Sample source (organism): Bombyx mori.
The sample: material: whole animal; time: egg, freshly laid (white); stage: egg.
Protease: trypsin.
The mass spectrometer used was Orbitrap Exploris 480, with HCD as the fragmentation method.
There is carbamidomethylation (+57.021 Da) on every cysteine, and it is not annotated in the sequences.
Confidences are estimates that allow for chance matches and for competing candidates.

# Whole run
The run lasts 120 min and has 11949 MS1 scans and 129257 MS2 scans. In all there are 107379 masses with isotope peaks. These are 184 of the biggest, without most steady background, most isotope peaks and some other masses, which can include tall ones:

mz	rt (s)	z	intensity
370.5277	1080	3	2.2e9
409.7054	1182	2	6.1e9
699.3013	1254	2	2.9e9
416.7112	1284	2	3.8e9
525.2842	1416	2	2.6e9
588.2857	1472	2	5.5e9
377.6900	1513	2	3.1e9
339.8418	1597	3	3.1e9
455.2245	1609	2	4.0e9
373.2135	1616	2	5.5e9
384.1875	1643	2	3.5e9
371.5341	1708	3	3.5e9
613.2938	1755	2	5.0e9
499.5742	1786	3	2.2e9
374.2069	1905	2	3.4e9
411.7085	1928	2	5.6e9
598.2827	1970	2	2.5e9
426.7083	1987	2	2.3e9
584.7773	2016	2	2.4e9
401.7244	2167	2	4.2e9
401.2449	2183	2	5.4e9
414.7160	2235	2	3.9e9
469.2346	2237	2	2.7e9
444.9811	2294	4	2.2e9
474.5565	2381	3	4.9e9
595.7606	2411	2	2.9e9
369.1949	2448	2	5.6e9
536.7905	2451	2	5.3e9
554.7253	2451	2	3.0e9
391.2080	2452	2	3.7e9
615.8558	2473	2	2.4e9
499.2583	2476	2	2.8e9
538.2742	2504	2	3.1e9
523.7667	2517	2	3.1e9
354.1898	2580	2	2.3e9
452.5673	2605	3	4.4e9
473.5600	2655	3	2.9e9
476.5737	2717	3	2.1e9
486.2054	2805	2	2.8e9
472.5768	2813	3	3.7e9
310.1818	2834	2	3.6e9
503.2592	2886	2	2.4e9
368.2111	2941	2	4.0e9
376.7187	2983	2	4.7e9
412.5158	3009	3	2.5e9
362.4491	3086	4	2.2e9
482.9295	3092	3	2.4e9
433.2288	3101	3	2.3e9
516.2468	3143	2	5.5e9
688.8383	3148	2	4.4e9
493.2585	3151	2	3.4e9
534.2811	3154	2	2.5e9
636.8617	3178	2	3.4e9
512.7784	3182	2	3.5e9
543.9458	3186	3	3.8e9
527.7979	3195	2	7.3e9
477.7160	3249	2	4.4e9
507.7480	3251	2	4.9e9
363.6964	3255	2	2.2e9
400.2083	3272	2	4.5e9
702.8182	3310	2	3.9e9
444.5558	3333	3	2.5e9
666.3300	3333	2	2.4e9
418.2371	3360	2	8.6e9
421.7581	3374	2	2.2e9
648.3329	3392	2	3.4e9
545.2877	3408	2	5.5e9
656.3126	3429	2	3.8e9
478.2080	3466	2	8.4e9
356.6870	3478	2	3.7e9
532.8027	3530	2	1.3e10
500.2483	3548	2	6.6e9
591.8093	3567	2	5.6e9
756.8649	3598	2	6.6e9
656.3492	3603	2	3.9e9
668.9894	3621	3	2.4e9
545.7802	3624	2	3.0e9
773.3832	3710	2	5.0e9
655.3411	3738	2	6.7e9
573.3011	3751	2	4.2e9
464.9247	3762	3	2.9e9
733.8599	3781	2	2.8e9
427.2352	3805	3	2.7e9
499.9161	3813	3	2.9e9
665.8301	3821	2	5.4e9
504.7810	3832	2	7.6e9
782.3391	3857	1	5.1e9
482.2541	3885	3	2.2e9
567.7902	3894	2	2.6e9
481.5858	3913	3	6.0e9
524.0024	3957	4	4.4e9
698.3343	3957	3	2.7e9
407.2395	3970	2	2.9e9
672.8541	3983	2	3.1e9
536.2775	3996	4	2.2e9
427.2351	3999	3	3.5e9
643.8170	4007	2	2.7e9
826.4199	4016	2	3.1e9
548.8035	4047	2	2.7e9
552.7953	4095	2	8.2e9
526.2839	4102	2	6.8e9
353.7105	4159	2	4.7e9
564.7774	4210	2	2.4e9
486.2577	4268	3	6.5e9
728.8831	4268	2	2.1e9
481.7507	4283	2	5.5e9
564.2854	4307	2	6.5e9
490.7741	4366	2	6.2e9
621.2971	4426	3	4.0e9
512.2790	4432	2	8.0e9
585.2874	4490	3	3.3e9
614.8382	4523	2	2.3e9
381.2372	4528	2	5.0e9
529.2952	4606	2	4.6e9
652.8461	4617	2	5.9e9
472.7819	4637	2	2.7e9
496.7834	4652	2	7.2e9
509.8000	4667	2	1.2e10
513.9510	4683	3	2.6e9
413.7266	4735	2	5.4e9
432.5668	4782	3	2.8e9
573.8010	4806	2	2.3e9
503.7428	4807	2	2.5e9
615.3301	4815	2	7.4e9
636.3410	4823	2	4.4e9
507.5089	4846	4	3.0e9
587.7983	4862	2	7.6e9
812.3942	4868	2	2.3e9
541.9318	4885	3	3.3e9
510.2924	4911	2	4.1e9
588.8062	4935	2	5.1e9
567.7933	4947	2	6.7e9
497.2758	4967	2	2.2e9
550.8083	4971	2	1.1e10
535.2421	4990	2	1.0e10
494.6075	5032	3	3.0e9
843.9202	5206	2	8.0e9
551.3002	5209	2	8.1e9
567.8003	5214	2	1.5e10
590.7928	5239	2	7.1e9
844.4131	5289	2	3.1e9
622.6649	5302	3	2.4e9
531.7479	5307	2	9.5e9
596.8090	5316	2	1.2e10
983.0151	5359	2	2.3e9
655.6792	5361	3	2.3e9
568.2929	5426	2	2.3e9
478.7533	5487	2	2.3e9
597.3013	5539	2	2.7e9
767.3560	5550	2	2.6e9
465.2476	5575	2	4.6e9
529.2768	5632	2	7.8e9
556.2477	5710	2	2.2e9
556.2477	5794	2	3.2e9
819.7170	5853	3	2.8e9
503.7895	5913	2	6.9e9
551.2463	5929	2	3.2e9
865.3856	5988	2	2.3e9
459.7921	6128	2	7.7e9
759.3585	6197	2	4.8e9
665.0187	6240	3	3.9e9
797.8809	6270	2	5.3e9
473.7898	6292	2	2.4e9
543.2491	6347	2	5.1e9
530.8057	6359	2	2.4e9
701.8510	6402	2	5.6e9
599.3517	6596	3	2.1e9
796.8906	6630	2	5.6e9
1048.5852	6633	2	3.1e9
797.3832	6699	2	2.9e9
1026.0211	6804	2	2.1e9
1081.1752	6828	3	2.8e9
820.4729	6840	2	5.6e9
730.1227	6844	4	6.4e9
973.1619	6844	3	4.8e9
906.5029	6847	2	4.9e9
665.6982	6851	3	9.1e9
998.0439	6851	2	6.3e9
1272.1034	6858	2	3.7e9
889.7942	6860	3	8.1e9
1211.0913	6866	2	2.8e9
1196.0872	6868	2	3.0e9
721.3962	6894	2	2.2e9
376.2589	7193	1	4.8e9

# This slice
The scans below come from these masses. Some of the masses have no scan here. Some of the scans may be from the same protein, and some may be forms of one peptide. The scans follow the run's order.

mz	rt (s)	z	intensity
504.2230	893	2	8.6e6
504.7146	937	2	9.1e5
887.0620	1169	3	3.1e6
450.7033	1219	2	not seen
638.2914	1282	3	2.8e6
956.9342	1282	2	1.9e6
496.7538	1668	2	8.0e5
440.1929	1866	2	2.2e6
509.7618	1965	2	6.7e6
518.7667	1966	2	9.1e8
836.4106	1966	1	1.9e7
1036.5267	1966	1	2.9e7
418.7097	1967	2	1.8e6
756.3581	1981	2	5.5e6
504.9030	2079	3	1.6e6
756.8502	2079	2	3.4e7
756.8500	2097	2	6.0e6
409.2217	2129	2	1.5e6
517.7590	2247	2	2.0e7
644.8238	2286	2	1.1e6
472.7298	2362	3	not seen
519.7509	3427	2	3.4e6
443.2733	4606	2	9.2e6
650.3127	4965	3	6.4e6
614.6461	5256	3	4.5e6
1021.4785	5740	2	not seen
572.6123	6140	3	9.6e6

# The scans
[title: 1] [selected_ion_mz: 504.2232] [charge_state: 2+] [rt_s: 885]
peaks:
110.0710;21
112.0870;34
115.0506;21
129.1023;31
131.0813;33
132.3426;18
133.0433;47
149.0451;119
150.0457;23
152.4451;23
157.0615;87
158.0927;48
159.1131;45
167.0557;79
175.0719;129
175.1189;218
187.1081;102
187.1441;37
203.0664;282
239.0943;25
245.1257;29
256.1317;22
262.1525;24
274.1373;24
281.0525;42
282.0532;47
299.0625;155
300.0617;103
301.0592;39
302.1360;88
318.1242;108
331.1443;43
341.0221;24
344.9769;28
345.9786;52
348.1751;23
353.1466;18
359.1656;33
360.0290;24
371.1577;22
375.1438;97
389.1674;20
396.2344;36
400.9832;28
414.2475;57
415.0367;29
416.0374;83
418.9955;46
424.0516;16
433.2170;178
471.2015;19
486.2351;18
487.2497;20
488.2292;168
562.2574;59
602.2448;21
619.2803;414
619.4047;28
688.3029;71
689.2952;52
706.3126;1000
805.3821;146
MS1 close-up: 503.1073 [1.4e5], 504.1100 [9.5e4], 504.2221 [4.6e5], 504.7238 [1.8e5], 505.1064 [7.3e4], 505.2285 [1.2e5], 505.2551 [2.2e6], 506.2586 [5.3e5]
Peak identities:
y1+: 175.1189
y2+: 262.1525
y4+: 433.2170
y5+: 562.2574
y6+: 619.2803
y7+: 706.3126
y8+: 805.3821
b2+: 203.0664
b3+: 302.1360
b4+: 389.1674
y1-NH3+: 158.0927
y2-NH3+: 245.1257
y3-NH3+: 359.1656
y7-H2O+: 688.3029
b4-H2O+: 371.1577
a2+: 175.0719
a3+: 274.1373
internal-VS-CO: 159.1131
internal-VS: 187.1081
imm R-NH3: 112.0870
Assignment: SDVSGEGNSR [0.99]
Protein: Cuticle protein (A0A8R2R2C0)

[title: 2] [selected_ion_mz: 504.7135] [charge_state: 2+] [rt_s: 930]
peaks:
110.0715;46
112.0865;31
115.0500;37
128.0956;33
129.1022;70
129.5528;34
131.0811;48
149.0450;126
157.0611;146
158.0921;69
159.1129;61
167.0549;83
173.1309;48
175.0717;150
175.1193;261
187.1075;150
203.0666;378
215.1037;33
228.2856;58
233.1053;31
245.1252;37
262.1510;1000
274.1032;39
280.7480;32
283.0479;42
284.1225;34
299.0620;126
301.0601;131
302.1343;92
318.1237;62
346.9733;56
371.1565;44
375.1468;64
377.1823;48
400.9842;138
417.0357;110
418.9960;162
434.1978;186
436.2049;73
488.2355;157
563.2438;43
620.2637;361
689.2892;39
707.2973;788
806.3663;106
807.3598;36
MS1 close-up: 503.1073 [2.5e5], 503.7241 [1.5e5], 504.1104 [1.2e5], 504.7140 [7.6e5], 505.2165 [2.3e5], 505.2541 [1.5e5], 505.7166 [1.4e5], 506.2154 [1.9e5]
Against scan 1, this peptide measures about 0.98 Da heavier. The peaks in common include scan 1's b2+, b3+, y1+ and y2+. Shifted by that mass: that scan's y4+ to 434.1978, y5+ to 563.2438, y6+ to 620.2637, y7+ to 707.2973, y8+ to 806.3663.
Peak identities:
y1+: 175.1193
y2+: 262.1510
y3+: 377.1823
y4+: 434.1978
y5+: 563.2438
y6+: 620.2637
y7+: 707.2973
y8+: 806.3663
b2+: 203.0666
b3+: 302.1343
y1-NH3+: 158.0921
y2-NH3+: 245.1252
y7-H2O+: 689.2892
b3-H2O+: 284.1225
b4-H2O+: 371.1565
a2+: 175.0717
internal-VS-CO: 159.1129
internal-VS: 187.1075
internal-DV: 215.1037
internal-SGE: 274.1032
imm R-NH3: 112.0865
Assignment: SDVSGEGN(deam)SR [0.90]
Protein: Cuticle protein (A0A8R2R2C0)

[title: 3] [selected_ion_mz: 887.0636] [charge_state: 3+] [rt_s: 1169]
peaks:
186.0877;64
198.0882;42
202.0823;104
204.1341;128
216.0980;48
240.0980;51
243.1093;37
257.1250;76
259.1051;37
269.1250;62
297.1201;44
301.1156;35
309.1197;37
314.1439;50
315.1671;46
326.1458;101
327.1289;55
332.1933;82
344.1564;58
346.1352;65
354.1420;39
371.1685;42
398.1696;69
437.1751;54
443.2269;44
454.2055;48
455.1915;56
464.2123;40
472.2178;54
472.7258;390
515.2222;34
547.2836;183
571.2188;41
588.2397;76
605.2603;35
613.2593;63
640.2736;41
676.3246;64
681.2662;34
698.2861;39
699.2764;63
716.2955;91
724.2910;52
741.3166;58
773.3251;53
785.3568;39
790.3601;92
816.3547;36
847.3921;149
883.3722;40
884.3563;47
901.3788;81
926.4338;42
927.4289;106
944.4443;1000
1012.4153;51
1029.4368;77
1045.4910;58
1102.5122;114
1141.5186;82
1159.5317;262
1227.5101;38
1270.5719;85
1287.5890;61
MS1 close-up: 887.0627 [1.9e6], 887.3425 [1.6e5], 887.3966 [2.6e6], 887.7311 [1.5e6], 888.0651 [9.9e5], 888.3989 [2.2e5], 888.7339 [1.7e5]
Peak identities:
y2+: 204.1341
y3+: 332.1933
y5+: 547.2836
y6+: 676.3246
y7+: 790.3601
y8+: 847.3921
y9+: 944.4443
y9++: 472.7258
y10+: 1045.4910
y11+: 1102.5122
y12+: 1159.5317
y13+: 1287.5890
b2+: 202.0823
b3+: 259.1051
b4+: 346.1352
b7+: 588.2397
b8+: 716.2955
b9+: 773.3251
b10+: 901.3788
b11+: 1029.4368
y3-NH3+: 315.1671
y4-NH3+: 443.2269
y9-H2O+: 926.4338
y9-NH3++: 464.2123
y12-H2O+: 1141.5186
y13-NH3+: 1270.5719
b8-H2O+: 698.2861
b8-NH3+: 699.2764
b10-H2O+: 883.3722
b10-NH3+: 884.3563
b11-NH3+: 1012.4153
b14-NH3+: 1227.5101
internal-GQ: 186.0877
internal-SQ-H2O: 198.0882
internal-SQ: 216.0980
internal-GGQ: 243.1093
internal-QQ: 257.1250
internal-PGN: 269.1250
internal-GNE: 301.1156
internal-GQQ: 314.1439
internal-SQQ-H2O: 326.1458
internal-SQQ: 344.1564
internal-GGQQ: 371.1685
internal-PGNE: 398.1696
internal-PGNESQ: 613.2593
Assignment: NSGSGGQQGQQGGTQQGGTPGNESQQGK [0.99]
Protein: Cuticle protein (A0A8R2R2C0)

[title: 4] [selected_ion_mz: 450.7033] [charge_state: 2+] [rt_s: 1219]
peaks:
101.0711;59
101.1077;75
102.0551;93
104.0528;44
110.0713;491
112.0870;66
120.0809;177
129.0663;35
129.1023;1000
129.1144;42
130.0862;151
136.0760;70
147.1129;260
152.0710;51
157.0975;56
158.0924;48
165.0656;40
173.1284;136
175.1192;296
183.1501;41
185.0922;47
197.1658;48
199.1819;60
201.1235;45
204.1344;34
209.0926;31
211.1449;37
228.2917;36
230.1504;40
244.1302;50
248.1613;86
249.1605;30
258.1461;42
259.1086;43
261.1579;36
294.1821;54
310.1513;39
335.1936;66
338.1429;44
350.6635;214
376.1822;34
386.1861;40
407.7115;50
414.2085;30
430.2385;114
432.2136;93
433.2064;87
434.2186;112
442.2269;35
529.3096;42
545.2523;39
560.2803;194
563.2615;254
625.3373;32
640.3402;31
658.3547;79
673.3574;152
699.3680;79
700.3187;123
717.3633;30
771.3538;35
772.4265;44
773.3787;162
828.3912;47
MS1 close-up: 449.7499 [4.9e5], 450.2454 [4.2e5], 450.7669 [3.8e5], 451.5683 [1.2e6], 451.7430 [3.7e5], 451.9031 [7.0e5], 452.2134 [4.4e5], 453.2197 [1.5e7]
Peak identities:
y1+: 175.1192
y3+: 434.2186
y4+: 563.2615
y5+: 700.3187
y5++: 350.6635
y6+: 771.3538
y6++: 386.1861
b3+: 338.1429
y1-NH3+: 158.0924
y4-H2O+: 545.2523
a1+: 102.0551
a3+: 310.1513
imm Q: 101.0711
imm M: 104.0528
imm H: 110.0713
imm R-NH3: 112.0870
imm R: 129.1144
Assignment: (ac)-SAHEQMR [0.99]
Protein: Transient receptor potential ion channel (BmTRPA3, W8VYR7)

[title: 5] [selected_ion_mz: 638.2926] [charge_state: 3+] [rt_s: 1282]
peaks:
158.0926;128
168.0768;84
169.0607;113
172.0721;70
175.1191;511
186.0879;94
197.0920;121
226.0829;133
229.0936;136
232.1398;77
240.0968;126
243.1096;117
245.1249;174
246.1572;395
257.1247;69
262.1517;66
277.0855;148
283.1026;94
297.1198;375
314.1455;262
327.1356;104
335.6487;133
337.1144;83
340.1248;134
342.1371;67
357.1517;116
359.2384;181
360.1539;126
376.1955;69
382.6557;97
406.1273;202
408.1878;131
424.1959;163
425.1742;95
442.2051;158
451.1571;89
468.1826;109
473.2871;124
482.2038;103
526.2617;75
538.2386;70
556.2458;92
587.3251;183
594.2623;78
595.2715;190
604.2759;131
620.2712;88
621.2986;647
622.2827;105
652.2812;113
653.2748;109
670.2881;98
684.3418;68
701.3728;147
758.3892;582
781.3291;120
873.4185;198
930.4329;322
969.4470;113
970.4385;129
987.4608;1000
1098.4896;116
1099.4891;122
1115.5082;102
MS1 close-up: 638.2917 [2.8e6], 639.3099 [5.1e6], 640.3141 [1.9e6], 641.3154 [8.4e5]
Peak identities:
y1+: 175.1191
y2+: 246.1572
y3+: 359.2384
y4+: 473.2871
y5+: 587.3251
y6+: 701.3728
y7+: 758.3892
y8+: 873.4185
y9+: 930.4329
y10+: 987.4608
y11+: 1115.5082
y12++: 622.2827
b2+: 186.0879
b3+: 314.1455
b4+: 442.2051
b6+: 556.2458
b7+: 670.2881
y6-NH3+: 684.3418
y10-NH3+: 970.4385
y11-NH3+: 1098.4896
b2-H2O+: 168.0768
b2-NH3+: 169.0607
b3-NH3+: 297.1198
b4-H2O+: 424.1959
b4-NH3+: 425.1742
b5-NH3+: 482.2038
b6-H2O+: 538.2386
b7-H2O+: 652.2812
b7-NH3+: 653.2748
b8-NH3+: 781.3291
a2+: 158.0926
internal-GN: 172.0721
internal-NN: 229.0936
internal-NQ: 243.1096
internal-QQ: 257.1247
internal-QGGN: 357.1517
y11-NH3+ 13C: 1099.4891
Assignment: QGQQGGNQQGGN(deam)GNNNIAR [0.99]
Protein: Cuticle protein (A0A8R2R2C0)

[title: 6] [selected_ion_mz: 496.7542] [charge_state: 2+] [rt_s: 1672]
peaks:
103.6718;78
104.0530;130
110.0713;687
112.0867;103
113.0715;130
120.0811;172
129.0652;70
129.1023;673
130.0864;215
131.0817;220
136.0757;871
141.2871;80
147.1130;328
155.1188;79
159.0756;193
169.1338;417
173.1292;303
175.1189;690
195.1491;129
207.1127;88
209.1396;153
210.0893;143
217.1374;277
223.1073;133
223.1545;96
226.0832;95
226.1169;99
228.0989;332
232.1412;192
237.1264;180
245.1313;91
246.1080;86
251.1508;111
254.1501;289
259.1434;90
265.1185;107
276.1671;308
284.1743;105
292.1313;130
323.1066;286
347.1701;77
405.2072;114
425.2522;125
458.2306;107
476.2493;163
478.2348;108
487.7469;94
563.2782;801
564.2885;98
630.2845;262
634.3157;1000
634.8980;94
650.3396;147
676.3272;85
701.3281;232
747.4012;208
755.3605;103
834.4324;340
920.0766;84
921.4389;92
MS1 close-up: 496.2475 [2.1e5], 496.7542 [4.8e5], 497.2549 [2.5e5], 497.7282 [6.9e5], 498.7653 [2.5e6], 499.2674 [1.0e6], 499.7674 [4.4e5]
Peak identities:
y1+: 175.1189
y2+: 276.1671
y3+: 405.2072
y4+: 476.2493
y5+: 563.2782
y6+: 634.3157
y7+: 747.4012
y8+: 834.4324
b2+: 159.0756
b3+: 246.1080
y2-NH3+: 259.1434
y4-H2O+: 458.2306
b3-H2O+: 228.0989
a2+: 131.0817
precursor-H2O++: 487.7469
imm R-NH3: 112.0867
Assignment: ASSLASAETR [0.99]
Protein: Cuticle protein (A0A8R2R2C0)

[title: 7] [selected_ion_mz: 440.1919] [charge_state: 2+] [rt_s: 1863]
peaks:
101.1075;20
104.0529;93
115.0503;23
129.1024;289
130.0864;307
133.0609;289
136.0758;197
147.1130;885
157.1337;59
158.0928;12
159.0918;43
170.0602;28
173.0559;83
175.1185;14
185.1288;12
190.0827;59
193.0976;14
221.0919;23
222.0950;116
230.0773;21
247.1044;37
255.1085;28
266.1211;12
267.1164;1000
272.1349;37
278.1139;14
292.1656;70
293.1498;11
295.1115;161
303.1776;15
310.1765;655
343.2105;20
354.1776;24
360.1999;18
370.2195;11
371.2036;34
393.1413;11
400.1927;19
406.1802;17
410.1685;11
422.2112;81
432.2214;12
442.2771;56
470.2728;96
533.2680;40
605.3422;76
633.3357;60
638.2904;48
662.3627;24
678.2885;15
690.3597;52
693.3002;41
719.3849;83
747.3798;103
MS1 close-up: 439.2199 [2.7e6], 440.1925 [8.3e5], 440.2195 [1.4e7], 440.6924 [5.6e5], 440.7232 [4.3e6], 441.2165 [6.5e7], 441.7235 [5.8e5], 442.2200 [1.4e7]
Peak identities:
y1+: 175.1185
y3+: 303.1776
y4+: 432.2214
y5+: 533.2680
y6+: 693.3002
y1-NH3+: 158.0928
imm W: 159.0918
Assignment: WCTEAGR [0.90]
Protein: N-acyl-aliphatic-L-amino acid amidohydrolase (A0A8R2AST7)

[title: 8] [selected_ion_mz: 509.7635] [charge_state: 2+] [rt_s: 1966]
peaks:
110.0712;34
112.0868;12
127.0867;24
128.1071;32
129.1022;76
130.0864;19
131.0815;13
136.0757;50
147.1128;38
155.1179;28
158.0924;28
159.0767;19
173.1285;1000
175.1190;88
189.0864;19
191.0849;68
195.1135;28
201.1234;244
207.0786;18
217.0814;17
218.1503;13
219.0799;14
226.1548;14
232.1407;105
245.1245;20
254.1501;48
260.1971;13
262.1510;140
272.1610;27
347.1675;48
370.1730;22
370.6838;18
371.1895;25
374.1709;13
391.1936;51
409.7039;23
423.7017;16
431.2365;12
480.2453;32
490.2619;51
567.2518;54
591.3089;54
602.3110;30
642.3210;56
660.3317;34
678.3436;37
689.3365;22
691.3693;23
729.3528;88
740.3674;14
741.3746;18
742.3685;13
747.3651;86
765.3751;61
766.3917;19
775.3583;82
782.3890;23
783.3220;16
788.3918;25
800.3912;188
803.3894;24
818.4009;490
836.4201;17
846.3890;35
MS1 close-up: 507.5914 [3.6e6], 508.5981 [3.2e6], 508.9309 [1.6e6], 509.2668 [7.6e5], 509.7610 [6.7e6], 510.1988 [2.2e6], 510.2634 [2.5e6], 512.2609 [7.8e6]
Peak identities:
y1+: 175.1190
y2+: 262.1510
y3+: 391.1936
y4+: 490.2619
y5+: 591.3089
y6+: 660.3317
y7+: 747.3651
y8+: 818.4009
y8++: 409.7039
b2+: 201.1234
b3+: 272.1610
y1-NH3+: 158.0924
y2-NH3+: 245.1245
y3-NH3+: 374.1709
y6-H2O+: 642.3210
y7-H2O+: 729.3528
y8-H2O+: 800.3912
b3-H2O+: 254.1501
a2+: 173.1285
internal-AS-CO: 131.0815
internal-AS: 159.0767
internal-ES-CO: 189.0864
internal-ES: 217.0814
imm R-NH3: 112.0868
Assignment: SIASS(-h2o)TVESR [0.45]; SIAS(-h2o)STVESR [0.45]
These differ only in where the modification sits.
Protein: Cuticle protein (A0A8R2R2C0)

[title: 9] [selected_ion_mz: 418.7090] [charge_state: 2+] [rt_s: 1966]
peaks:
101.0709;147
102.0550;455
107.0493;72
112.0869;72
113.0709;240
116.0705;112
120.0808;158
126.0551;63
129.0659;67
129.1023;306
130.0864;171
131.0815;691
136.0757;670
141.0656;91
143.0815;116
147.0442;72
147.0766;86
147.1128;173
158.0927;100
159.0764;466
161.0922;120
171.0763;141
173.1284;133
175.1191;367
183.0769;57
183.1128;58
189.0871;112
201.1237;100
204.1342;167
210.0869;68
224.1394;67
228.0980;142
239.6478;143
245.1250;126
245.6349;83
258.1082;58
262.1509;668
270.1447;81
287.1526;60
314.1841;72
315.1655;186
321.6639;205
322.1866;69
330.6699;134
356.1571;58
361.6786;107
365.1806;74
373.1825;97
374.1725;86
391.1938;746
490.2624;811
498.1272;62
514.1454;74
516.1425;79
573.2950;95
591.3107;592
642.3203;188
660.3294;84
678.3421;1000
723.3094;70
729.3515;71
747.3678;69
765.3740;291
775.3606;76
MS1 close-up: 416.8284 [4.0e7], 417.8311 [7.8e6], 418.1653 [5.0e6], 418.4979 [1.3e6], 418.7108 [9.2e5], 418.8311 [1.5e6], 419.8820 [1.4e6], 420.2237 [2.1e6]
Peak identities:
y1+: 175.1191
y2+: 262.1509
y3+: 391.1938
y4+: 490.2624
y4++: 245.6349
y5+: 591.3107
y6+: 678.3421
y7+: 765.3740
b2+: 159.0764
y1-NH3+: 158.0927
y2-NH3+: 245.1250
y3-H2O+: 373.1825
y5-H2O+: 573.2950
y5-H2O++: 287.1526
y6-H2O+: 660.3294
y6-H2O++: 330.6699
y7-H2O+: 747.3678
b2-H2O+: 141.0656
b3-H2O+: 228.0980
a2+: 131.0815
internal-ST-CO: 161.0922
internal-ST-H2O: 171.0763
internal-TV-CO: 173.1284
internal-TV-H2O: 183.1128
internal-ST: 189.0871
internal-TV: 201.1237
imm E: 102.0550
imm R-NH3: 112.0869
Assignment: ASSTVESR [0.99]
Protein: Cuticle protein (A0A8R2R2C0)

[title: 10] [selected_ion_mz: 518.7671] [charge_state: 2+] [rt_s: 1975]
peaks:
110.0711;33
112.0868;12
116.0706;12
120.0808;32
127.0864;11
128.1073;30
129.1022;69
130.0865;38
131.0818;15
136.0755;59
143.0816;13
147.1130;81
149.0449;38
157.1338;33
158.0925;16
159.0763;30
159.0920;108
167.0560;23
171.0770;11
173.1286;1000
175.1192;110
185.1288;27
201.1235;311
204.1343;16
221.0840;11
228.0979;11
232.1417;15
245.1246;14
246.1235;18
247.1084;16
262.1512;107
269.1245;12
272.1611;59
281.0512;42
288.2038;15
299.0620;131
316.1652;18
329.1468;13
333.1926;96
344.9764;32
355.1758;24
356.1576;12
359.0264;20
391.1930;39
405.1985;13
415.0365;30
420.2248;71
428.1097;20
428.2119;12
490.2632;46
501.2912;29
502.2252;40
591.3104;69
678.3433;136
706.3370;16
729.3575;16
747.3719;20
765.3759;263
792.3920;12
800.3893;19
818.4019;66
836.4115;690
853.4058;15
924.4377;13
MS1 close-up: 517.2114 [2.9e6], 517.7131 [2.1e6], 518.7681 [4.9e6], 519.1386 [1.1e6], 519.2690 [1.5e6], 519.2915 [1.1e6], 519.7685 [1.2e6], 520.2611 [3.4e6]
Relative to scan 9, this peptide measures about 200.12 Da heavier. The two peak together, so the shorter may have broken off the longer in the ion source. Shared peaks include that scan's y1+, y2+, y3+, y4+, y5+, y6+ and y7+.
Peak identities:
y1+: 175.1192
y2+: 262.1512
y3+: 391.1930
y4+: 490.2632
y5+: 591.3104
y6+: 678.3433
y7+: 765.3759
y8+: 836.4115
b2+: 201.1235
b3+: 272.1611
y1-NH3+: 158.0925
y2-NH3+: 245.1246
y8-H2O+: 818.4019
b5-H2O+: 428.2119
a2+: 173.1286
internal-AS-CO: 131.0818
internal-IA-CO: 157.1338
internal-AS: 159.0763
internal-IA: 185.1288
imm R-NH3: 112.0868
Assignment: SIASSTVESR [0.99]
Protein: Cuticle protein (A0A8R2R2C0)

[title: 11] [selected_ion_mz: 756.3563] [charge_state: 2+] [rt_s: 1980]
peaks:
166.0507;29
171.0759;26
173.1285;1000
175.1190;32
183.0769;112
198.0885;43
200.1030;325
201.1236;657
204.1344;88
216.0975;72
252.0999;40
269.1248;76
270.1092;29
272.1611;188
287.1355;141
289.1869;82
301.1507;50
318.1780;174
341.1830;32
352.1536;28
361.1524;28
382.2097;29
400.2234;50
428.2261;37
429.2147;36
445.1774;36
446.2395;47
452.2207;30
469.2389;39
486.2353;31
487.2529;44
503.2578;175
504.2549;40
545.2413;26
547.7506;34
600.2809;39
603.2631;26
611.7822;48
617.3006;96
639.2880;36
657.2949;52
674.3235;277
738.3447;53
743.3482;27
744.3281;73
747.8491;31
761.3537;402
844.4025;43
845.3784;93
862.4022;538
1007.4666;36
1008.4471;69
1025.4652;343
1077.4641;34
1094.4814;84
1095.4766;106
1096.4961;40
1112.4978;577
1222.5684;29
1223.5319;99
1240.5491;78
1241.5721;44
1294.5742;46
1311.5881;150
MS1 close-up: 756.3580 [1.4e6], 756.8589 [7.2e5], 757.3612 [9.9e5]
Peak identities:
y2+: 204.1344
y3+: 318.1780
y4+: 446.2395
y5+: 503.2578
y6+: 617.3006
y7+: 674.3235
y8+: 761.3537
y9+: 862.4022
y10+: 1025.4652
y11+: 1112.4978
y12+: 1240.5491
y13+: 1311.5881
b2+: 201.1236
b3+: 272.1611
b4+: 400.2234
b5+: 487.2529
y3-NH3+: 301.1507
y4-H2O+: 428.2261
y5-NH3+: 486.2353
y7-NH3+: 657.2949
y8-H2O+: 743.3482
y8-NH3+: 744.3281
y9-NH3+: 845.3784
y10-NH3+: 1008.4471
y11-H2O+: 1094.4814
y11-NH3+: 1095.4766
y11-H2O++: 547.7506
y12-NH3+: 1223.5319
y12-H2O++: 611.7822
y13-NH3+: 1294.5742
b4-H2O+: 382.2097
b5-H2O+: 469.2389
a2+: 173.1285
precursor-NH3++: 747.8491
internal-QS-H2O: 198.0885
internal-AQ: 200.1030
internal-QS: 216.0975
internal-AQS-H2O: 269.1248
internal-AQS: 287.1355
internal-SYT: 352.1536
Assignment: SIAQSYTSGNGQNGK [0.99]
Protein: Cuticle protein (A0A8R2R2C0)

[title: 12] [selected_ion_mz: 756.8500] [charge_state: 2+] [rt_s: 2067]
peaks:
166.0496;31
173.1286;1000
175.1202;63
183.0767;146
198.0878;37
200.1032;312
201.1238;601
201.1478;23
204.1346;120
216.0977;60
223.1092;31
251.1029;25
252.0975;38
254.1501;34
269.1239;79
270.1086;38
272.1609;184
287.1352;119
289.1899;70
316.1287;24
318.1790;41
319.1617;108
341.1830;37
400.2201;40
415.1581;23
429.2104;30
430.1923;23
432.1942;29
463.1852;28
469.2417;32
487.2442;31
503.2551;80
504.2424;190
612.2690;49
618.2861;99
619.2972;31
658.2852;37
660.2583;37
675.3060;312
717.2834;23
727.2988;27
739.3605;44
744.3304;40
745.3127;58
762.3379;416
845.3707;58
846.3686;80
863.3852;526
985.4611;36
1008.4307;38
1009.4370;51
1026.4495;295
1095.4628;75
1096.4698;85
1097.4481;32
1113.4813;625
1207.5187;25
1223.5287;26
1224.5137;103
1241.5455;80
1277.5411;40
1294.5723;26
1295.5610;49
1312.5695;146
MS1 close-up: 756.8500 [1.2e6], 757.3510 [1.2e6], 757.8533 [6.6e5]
Relative to scan 11, the neutral mass is about 0.99 Da heavier. Recurring here: that scan's b2+, b3+, b4+ and y2+. Shifted by that mass: scan 11's y3+ to 319.1617, y5+ to 504.2424, y6+ to 618.2861, y7+ to 675.3060, y8+ to 762.3379.
Peak identities:
y2+: 204.1346
y3+: 319.1617
y5+: 504.2424
y6+: 618.2861
y7+: 675.3060
y8+: 762.3379
y9+: 863.3852
y9++: 432.1942
y10+: 1026.4495
y11+: 1113.4813
y12+: 1241.5455
y13+: 1312.5695
b2+: 201.1238
b3+: 272.1609
b4+: 400.2201
y4-H2O+: 429.2104
y4-NH3+: 430.1923
y7-NH3+: 658.2852
y8-H2O+: 744.3304
y8-NH3+: 745.3127
y9-H2O+: 845.3707
y10-H2O+: 1008.4307
y11-H2O+: 1095.4628
y12-H2O+: 1223.5287
y12-NH3+: 1224.5137
y12-H2O++: 612.2690
y13-H2O+: 1294.5723
y13-NH3+: 1295.5610
b3-H2O+: 254.1501
b5-H2O+: 469.2417
a2+: 173.1286
internal-QS-H2O: 198.0878
internal-AQ: 200.1032
internal-QS: 216.0977
internal-SY-CO: 223.1092
internal-SY: 251.1029
internal-AQS-H2O: 269.1239
internal-AQS: 287.1352
internal-NGQN(deam): 415.1581
y11-H2O+ 13C: 1096.4698
Assignment: SIAQSYTSGNGQN(deam)GK [0.95]
Protein: Cuticle protein (A0A8R2R2C0)

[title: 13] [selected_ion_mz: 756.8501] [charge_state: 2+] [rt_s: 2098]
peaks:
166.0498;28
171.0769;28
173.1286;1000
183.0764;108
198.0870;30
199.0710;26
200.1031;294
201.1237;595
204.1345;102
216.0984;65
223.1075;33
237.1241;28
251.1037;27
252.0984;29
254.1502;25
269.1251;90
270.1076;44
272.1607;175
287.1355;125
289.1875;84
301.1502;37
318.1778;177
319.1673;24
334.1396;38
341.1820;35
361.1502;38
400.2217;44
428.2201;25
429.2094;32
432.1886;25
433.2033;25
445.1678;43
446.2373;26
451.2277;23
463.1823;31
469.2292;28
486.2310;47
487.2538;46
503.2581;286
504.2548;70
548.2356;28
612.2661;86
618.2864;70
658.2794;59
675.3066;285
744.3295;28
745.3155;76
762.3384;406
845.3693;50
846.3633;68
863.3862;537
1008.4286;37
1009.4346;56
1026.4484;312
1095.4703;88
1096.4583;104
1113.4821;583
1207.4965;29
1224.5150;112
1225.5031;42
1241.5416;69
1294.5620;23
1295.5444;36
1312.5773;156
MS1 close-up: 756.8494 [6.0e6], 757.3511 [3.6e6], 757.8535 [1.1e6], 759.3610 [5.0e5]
Same precursor as scan 12. A modification may sit on another residue here, which would move the fragments between the two sites. The peaks in common include that scan's y6+, y7+, y8+, y9+, y10+, y11+, y12+ and y13+.
Peak identities:
y2+: 204.1345
y3+: 318.1778
y4+: 446.2373
y5+: 503.2581
y6+: 618.2864
y7+: 675.3066
y8+: 762.3384
y9+: 863.3862
y10+: 1026.4484
y11+: 1113.4821
y12+: 1241.5416
y13+: 1312.5773
b2+: 201.1237
b3+: 272.1607
b4+: 400.2217
b5+: 487.2538
y3-NH3+: 301.1502
y4-NH3+: 429.2094
y5-NH3+: 486.2310
y7-NH3+: 658.2794
y8-H2O+: 744.3295
y8-NH3+: 745.3155
y9-H2O+: 845.3693
y9-NH3+: 846.3633
y11-H2O+: 1095.4703
y11-NH3+: 1096.4583
y11-H2O++: 548.2356
y12-NH3+: 1224.5150
y12-H2O++: 612.2661
y13-H2O+: 1294.5620
y13-NH3+: 1295.5444
b3-H2O+: 254.1502
a2+: 173.1286
internal-QS-H2O: 198.0870
internal-AQ: 200.1031
internal-QS: 216.0984
internal-SY-CO: 223.1075
internal-SY: 251.1037
internal-AQS-H2O: 269.1251
internal-AQS: 287.1355
Assignment: SIAQSYTSGN(deam)GQNGK [0.99]
Protein: Cuticle protein (A0A8R2R2C0)

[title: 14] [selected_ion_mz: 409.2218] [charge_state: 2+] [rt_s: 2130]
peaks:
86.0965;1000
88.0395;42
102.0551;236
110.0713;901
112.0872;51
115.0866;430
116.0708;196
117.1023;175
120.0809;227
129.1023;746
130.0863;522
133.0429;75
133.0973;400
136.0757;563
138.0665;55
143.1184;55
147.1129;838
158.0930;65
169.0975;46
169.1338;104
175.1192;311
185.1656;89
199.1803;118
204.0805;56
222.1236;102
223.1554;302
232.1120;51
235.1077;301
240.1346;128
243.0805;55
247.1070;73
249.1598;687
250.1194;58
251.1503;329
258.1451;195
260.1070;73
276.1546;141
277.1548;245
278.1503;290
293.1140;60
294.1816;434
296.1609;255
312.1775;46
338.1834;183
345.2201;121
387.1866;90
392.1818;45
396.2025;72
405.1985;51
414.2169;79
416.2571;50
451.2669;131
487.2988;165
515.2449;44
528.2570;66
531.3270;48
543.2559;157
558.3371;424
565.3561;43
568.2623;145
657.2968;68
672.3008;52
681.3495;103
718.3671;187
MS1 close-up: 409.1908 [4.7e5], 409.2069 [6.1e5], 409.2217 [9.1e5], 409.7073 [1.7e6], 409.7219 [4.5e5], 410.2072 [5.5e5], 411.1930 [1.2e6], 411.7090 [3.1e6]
Peak identities:
y1+: 175.1192
y4+: 416.2571
y5+: 487.2988
y6+: 558.3371
y7+: 718.3671
b2+: 260.1070
y1-NH3+: 158.0930
a2+: 232.1120
imm L/I: 86.0965
imm R-NH3: 112.0872
imm C(cam): 133.0429
Assignment: VCAAAGLR [0.99]
Protein: SHC-transforming protein 1 (101739196, A0A8R2APK3)

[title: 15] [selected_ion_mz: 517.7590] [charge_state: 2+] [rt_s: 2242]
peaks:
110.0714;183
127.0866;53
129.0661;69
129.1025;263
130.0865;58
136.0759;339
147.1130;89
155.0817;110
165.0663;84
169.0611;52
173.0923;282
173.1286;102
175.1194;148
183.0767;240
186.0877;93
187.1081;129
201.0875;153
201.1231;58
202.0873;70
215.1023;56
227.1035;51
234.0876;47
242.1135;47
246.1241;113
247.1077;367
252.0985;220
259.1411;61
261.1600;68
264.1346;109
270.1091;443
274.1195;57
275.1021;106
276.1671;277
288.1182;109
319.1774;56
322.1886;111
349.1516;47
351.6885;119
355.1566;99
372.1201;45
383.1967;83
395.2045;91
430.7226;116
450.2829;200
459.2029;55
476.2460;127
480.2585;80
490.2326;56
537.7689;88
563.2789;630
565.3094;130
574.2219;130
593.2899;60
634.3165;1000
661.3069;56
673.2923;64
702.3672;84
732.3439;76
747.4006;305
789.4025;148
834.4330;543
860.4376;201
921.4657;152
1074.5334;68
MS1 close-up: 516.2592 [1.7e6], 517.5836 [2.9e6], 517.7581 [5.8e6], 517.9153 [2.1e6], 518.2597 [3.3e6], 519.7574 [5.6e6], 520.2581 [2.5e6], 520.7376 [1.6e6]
Against scan 6, this peptide measures about 42.01 Da heavier. Recurring here: scan 6's y1+, y2+, y4+, y5+, y6+, y7+ and y8+. Shifted by that mass: that scan's b2+ to 201.0875, b3+ to 288.1182.
Peak identities:
y1+: 175.1194
y2+: 276.1671
y4+: 476.2460
y5+: 563.2789
y6+: 634.3165
y7+: 747.4006
y8+: 834.4330
y9+: 921.4657
b2+: 201.0875
b3+: 288.1182
y2-NH3+: 259.1411
b2-H2O+: 183.0767
b3-H2O+: 270.1091
b4-H2O+: 383.1967
a2+: 173.0923
internal-SL-CO: 173.1286
internal-SL: 201.1231
Assignment: (ac)-ASSLASAETR [0.85]; something unlisted [0.15]
Protein: Cuticle protein (A0A8R2R2C0)

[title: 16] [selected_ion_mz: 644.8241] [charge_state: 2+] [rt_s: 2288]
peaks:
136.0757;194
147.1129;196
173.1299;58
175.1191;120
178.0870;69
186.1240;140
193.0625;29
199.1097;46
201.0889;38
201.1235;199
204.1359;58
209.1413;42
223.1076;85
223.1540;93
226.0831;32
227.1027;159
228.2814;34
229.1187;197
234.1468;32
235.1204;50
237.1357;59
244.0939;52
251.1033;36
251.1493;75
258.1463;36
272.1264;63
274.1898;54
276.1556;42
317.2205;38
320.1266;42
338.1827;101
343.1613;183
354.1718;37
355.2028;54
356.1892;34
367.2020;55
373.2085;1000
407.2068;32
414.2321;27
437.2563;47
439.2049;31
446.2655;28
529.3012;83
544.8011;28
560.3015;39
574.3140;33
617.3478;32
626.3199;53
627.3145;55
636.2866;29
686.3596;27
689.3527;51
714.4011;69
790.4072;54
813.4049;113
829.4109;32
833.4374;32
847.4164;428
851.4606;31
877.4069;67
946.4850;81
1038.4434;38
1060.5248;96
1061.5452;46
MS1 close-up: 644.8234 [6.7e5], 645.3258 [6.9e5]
Peak identities:
y1+: 147.1129
y3+: 317.2205
y4+: 446.2655
y5+: 560.3015
y6+: 689.3527
y7+: 790.4072
y8+: 847.4164
y9+: 946.4850
y10+: 1060.5248
b2+: 229.1187
b3+: 343.1613
y8-H2O+: 829.4109
a2+: 201.1235
internal-VGT: 258.1463
Assignment: VENVGTENEGIK [0.98]
Protein: Putative cuticle protein (BmorCPR41, C0H6N3)

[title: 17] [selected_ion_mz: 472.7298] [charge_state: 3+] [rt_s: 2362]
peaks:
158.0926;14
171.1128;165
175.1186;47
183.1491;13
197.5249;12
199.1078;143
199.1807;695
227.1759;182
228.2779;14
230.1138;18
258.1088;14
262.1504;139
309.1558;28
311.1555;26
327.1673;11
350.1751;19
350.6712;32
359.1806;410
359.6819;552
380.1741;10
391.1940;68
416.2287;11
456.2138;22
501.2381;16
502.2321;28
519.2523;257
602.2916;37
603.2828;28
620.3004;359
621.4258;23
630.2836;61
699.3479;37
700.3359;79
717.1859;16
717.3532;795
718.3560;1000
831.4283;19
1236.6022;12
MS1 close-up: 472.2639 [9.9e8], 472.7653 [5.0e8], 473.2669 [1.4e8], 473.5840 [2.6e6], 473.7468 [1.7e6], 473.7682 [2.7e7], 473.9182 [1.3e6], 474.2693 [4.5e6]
Peak identities: none
Assignment: unknown

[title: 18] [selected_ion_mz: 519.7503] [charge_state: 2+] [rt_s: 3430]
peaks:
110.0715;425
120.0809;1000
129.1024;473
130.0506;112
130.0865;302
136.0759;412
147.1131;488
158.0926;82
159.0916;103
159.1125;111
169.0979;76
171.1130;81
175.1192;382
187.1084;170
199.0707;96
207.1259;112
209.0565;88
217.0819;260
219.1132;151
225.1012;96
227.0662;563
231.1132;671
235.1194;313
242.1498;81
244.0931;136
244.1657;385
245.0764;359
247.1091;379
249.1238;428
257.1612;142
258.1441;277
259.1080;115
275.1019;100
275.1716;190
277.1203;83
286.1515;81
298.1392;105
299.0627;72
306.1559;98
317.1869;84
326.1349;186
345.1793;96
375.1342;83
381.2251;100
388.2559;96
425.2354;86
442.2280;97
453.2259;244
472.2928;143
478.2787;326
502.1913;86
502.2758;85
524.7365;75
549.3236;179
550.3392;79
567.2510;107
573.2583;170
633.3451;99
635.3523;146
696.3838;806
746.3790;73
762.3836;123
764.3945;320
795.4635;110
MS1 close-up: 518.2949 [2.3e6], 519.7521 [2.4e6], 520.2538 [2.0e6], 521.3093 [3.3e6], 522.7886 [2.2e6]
Peak identities:
y1+: 147.1131
y2+: 275.1716
y3+: 388.2559
y5+: 633.3451
y6+: 762.3836
b2+: 277.1203
y1-H2O+: 129.1024
y1-NH3+: 130.0865
y2-H2O+: 257.1612
y2-NH3+: 258.1441
y4-NH3+: 502.2758
b2-H2O+: 259.1080
b4-H2O+: 502.1913
a2+: 249.1238
internal-ENM: 375.1342
imm F: 120.0809
Assignment: EFENMIQK [0.80]; something unlisted [0.20]
Protein: N-acyl-aliphatic-L-amino acid amidohydrolase (A0A8R2AST7), if the peptide is right

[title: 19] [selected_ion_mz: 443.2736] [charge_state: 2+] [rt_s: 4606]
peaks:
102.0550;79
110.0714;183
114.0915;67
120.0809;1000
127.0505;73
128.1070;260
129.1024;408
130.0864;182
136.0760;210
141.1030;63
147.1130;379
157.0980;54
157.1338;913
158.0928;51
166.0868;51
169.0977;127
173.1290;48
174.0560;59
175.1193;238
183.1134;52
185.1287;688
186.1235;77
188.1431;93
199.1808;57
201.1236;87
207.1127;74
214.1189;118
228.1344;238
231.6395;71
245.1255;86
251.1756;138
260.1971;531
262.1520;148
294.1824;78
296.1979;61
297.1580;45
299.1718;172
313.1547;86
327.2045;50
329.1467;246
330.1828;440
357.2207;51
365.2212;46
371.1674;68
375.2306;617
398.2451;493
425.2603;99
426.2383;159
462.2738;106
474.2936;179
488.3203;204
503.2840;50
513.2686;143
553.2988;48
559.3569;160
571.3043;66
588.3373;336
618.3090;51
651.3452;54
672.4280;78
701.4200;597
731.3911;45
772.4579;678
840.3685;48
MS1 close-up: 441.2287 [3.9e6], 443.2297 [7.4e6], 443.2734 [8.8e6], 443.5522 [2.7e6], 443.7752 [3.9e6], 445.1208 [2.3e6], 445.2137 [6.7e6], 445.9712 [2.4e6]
Peak identities:
y1+: 147.1130
y2+: 260.1971
y4+: 474.2936
y5+: 588.3373
y6+: 701.4200
y7+: 772.4579
b2+: 185.1287
y1-H2O+: 129.1024
y1-NH3+: 130.0864
y5-NH3+: 571.3043
a2+: 157.1338
internal-NV-CO: 186.1235
internal-NV: 214.1189
internal-LN: 228.1344
internal-ALN: 299.1718
internal-LNV: 327.2045
internal-NVD: 329.1467
Assignment: IALNVDLK [0.99]
Protein: N-acyl-aliphatic-L-amino acid amidohydrolase (A0A8R2AST7)

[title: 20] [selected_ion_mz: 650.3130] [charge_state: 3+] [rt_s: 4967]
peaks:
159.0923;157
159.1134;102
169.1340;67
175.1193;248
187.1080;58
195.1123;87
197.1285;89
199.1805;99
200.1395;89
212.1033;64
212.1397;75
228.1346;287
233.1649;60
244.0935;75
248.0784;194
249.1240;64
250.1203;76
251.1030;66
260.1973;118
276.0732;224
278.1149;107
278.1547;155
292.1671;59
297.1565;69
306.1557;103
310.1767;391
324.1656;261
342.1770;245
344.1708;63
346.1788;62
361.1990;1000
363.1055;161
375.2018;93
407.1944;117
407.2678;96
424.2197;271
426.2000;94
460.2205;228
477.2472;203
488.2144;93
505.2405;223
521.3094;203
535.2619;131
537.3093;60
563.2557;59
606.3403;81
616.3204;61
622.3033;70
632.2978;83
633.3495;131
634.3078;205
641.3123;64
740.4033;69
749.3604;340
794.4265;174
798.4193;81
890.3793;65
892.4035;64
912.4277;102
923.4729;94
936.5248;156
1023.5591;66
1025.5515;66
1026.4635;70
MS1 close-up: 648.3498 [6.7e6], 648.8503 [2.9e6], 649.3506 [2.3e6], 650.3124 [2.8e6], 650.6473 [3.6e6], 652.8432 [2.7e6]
Peak identities:
y2+: 260.1973
y3+: 407.2678
y4+: 521.3094
y6+: 794.4265
y7+: 923.4729
b2+: 187.1080
b3+: 324.1656
b5+: 535.2619
b7+: 749.3604
b8+: 912.4277
b9+: 1026.4635
b3-H2O+: 306.1557
b6-H2O+: 616.3204
a2+: 159.1134
internal-INF: 375.2018
internal-PNVD: 426.2000
Assignment: SVHPNVDYNECINFLK [0.99]
Protein: N-acyl-aliphatic-L-amino acid amidohydrolase (A0A8R2AST7)

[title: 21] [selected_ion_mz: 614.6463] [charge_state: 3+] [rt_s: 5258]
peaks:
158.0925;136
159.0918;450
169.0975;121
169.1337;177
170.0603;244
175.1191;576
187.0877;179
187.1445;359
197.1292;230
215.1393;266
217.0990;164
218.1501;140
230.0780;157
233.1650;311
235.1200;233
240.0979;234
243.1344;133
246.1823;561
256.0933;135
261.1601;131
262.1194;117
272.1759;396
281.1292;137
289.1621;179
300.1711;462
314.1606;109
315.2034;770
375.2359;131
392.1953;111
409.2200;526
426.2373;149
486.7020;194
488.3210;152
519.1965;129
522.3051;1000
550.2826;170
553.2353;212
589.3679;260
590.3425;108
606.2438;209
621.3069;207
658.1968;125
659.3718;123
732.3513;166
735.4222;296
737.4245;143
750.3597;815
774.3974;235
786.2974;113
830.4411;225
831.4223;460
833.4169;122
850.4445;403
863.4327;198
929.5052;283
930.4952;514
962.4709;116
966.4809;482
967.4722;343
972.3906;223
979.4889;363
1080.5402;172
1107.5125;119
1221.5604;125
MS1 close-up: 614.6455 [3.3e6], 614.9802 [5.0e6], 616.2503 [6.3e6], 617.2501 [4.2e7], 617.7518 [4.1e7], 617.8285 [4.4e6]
Peak identities:
y1+: 175.1191
y3+: 409.2200
y4+: 522.3051
y6+: 735.4222
y7+: 850.4445
y8+: 979.4889
b2+: 235.1200
b5+: 550.2826
b7+: 750.3597
b10+: 1107.5125
b11+: 1221.5604
y1-NH3+: 158.0925
y3-NH3+: 392.1953
y7-NH3+: 833.4169
y8-NH3+: 962.4709
b3-H2O+: 314.1606
b7-H2O+: 732.3513
Assignment: HPPFAAEIEDNVIYAR [0.99]
Protein: N-acyl-aliphatic-L-amino acid amidohydrolase (A0A8R2AST7)

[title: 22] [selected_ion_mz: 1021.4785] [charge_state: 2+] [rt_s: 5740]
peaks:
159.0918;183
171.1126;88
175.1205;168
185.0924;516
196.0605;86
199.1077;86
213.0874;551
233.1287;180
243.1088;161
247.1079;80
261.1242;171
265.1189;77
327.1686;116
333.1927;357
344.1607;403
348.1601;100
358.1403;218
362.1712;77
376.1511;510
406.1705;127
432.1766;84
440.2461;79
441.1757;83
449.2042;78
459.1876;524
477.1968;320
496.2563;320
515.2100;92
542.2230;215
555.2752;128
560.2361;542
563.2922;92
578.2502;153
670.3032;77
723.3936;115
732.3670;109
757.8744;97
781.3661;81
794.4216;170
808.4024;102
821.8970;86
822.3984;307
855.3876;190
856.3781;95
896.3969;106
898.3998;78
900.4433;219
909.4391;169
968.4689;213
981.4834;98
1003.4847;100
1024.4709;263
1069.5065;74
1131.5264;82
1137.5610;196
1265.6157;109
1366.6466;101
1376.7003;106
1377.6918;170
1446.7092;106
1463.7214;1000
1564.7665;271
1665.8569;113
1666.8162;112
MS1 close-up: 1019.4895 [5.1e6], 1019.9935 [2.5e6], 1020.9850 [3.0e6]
Peak identities:
y2+: 333.1927
y3+: 496.2563
y6+: 794.4216
y7+: 909.4391
y8+: 1024.4709
y9+: 1137.5610
y10+: 1265.6157
y12+: 1463.7214
y12++: 732.3670
y13+: 1564.7665
b2+: 213.0874
b3+: 376.1511
b4+: 477.1968
b5+: 578.2502
y12-NH3+: 1446.7092
b3-H2O+: 358.1403
b4-H2O+: 459.1876
b5-H2O+: 560.2361
a2+: 185.0924
a3+: 348.1601
a4+: 449.2042
internal-TP-CO: 171.1126
internal-TP: 199.1077
internal-PY-CO: 233.1287
internal-YT-H2O: 247.1079
internal-PY: 261.1242
internal-YT: 265.1189
internal-PTQ: 327.1686
internal-PYT-H2O: 344.1607
internal-PYT: 362.1712
internal-PTQLD: 555.2752
internal-PTQLDD: 670.3032
imm W: 159.0918
Assignment: DPYTTPTQLDDANIYWK via the M+1 peak [0.99]
Protein: N-acyl-aliphatic-L-amino acid amidohydrolase (A0A8R2AST7)

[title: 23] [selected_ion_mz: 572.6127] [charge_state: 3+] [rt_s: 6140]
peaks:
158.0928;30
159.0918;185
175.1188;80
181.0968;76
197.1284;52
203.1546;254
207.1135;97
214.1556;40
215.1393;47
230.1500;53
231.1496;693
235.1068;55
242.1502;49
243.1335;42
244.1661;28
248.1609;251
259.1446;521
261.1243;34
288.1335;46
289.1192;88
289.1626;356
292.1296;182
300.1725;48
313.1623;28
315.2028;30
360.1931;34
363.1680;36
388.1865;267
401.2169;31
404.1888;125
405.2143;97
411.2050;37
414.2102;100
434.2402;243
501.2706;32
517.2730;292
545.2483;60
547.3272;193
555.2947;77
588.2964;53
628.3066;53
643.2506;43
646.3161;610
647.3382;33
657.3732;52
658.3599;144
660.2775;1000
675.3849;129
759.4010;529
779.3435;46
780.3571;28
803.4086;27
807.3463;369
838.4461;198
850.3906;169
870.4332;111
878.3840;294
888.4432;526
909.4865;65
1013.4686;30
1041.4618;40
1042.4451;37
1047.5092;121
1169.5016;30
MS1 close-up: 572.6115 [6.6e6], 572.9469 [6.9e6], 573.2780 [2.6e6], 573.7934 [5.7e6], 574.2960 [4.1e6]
Peak identities: none
Assignment: no reliable match

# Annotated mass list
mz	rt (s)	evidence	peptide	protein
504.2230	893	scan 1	SDVSGEGNSR	Cuticle protein (A0A8R2R2C0)
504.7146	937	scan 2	SDVSGEGN(deam)SR	Cuticle protein (A0A8R2R2C0)
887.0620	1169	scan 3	NSGSGGQQGQQGGTQQGGTPGNESQQGK	Cuticle protein (A0A8R2R2C0)
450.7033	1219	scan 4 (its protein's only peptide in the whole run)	(ac)-SAHEQMR	BmTRPA3 (rests on one peptide)
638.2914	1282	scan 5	QGQQGGNQQGGN(deam)GNNNIAR	Cuticle protein (A0A8R2R2C0)
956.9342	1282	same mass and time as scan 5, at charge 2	QGQQGGNQQGGN(deam)GNNNIAR	Cuticle protein (A0A8R2R2C0)
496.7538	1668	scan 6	ASSLASAETR	Cuticle protein (A0A8R2R2C0)
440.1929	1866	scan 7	WCTEAGR	N-acyl-aliphatic-L-amino acid amidohydrolase (A0A8R2AST7)
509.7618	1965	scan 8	SIASS(-h2o)TVESR (site uncertain)	Cuticle protein (A0A8R2R2C0)
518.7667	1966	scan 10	SIASSTVESR	Cuticle protein (A0A8R2R2C0)
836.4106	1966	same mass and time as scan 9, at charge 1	ASSTVESR	Cuticle protein (A0A8R2R2C0)
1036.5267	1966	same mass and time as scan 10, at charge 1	SIASSTVESR	Cuticle protein (A0A8R2R2C0)
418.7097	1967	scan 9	ASSTVESR	Cuticle protein (A0A8R2R2C0)
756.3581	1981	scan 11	SIAQSYTSGNGQNGK	Cuticle protein (A0A8R2R2C0)
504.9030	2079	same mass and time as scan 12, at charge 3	SIAQSYTSGNGQN(deam)GK	Cuticle protein (A0A8R2R2C0)
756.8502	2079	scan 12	SIAQSYTSGNGQN(deam)GK	Cuticle protein (A0A8R2R2C0)
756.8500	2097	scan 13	SIAQSYTSGN(deam)GQNGK	Cuticle protein (A0A8R2R2C0)
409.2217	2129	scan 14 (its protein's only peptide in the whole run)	VCAAAGLR	SHC-transforming protein 1 (A0A8R2APK3) (rests on one peptide)
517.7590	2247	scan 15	(ac)-ASSLASAETR	Cuticle protein (A0A8R2R2C0)
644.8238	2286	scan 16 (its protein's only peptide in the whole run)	VENVGTENEGIK	BmorCPR41 (rests on one peptide)
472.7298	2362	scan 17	not assigned	-
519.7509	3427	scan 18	EFENMIQK (uncertain)	N-acyl-aliphatic-L-amino acid amidohydrolase (A0A8R2AST7), if the peptide is right
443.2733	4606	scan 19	IALNVDLK	N-acyl-aliphatic-L-amino acid amidohydrolase (A0A8R2AST7)
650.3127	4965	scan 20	SVHPNVDYNECINFLK	N-acyl-aliphatic-L-amino acid amidohydrolase (A0A8R2AST7)
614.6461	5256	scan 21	HPPFAAEIEDNVIYAR	N-acyl-aliphatic-L-amino acid amidohydrolase (A0A8R2AST7)
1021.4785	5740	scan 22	DPYTTPTQLDDANIYWK via the M+1 peak	N-acyl-aliphatic-L-amino acid amidohydrolase (A0A8R2AST7)
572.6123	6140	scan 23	not assigned	-

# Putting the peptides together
- Scans 1, 2, 3, 5, 6, 8, 9, 10, 11, 12, 13 and 15: 7 peptides of Cuticle protein (A0A8R2R2C0). These scans cover residues 73-92 and 101-172 of its 359 residues.
- Scans 7, 19, 20, 21 and 22: 5 peptides of N-acyl-aliphatic-L-amino acid amidohydrolase (A0A8R2AST7). These scans cover residues 27-42, 96-111, 279-286, 295-301 and 311-327 of its 403 residues. Scan 18 may belong here too.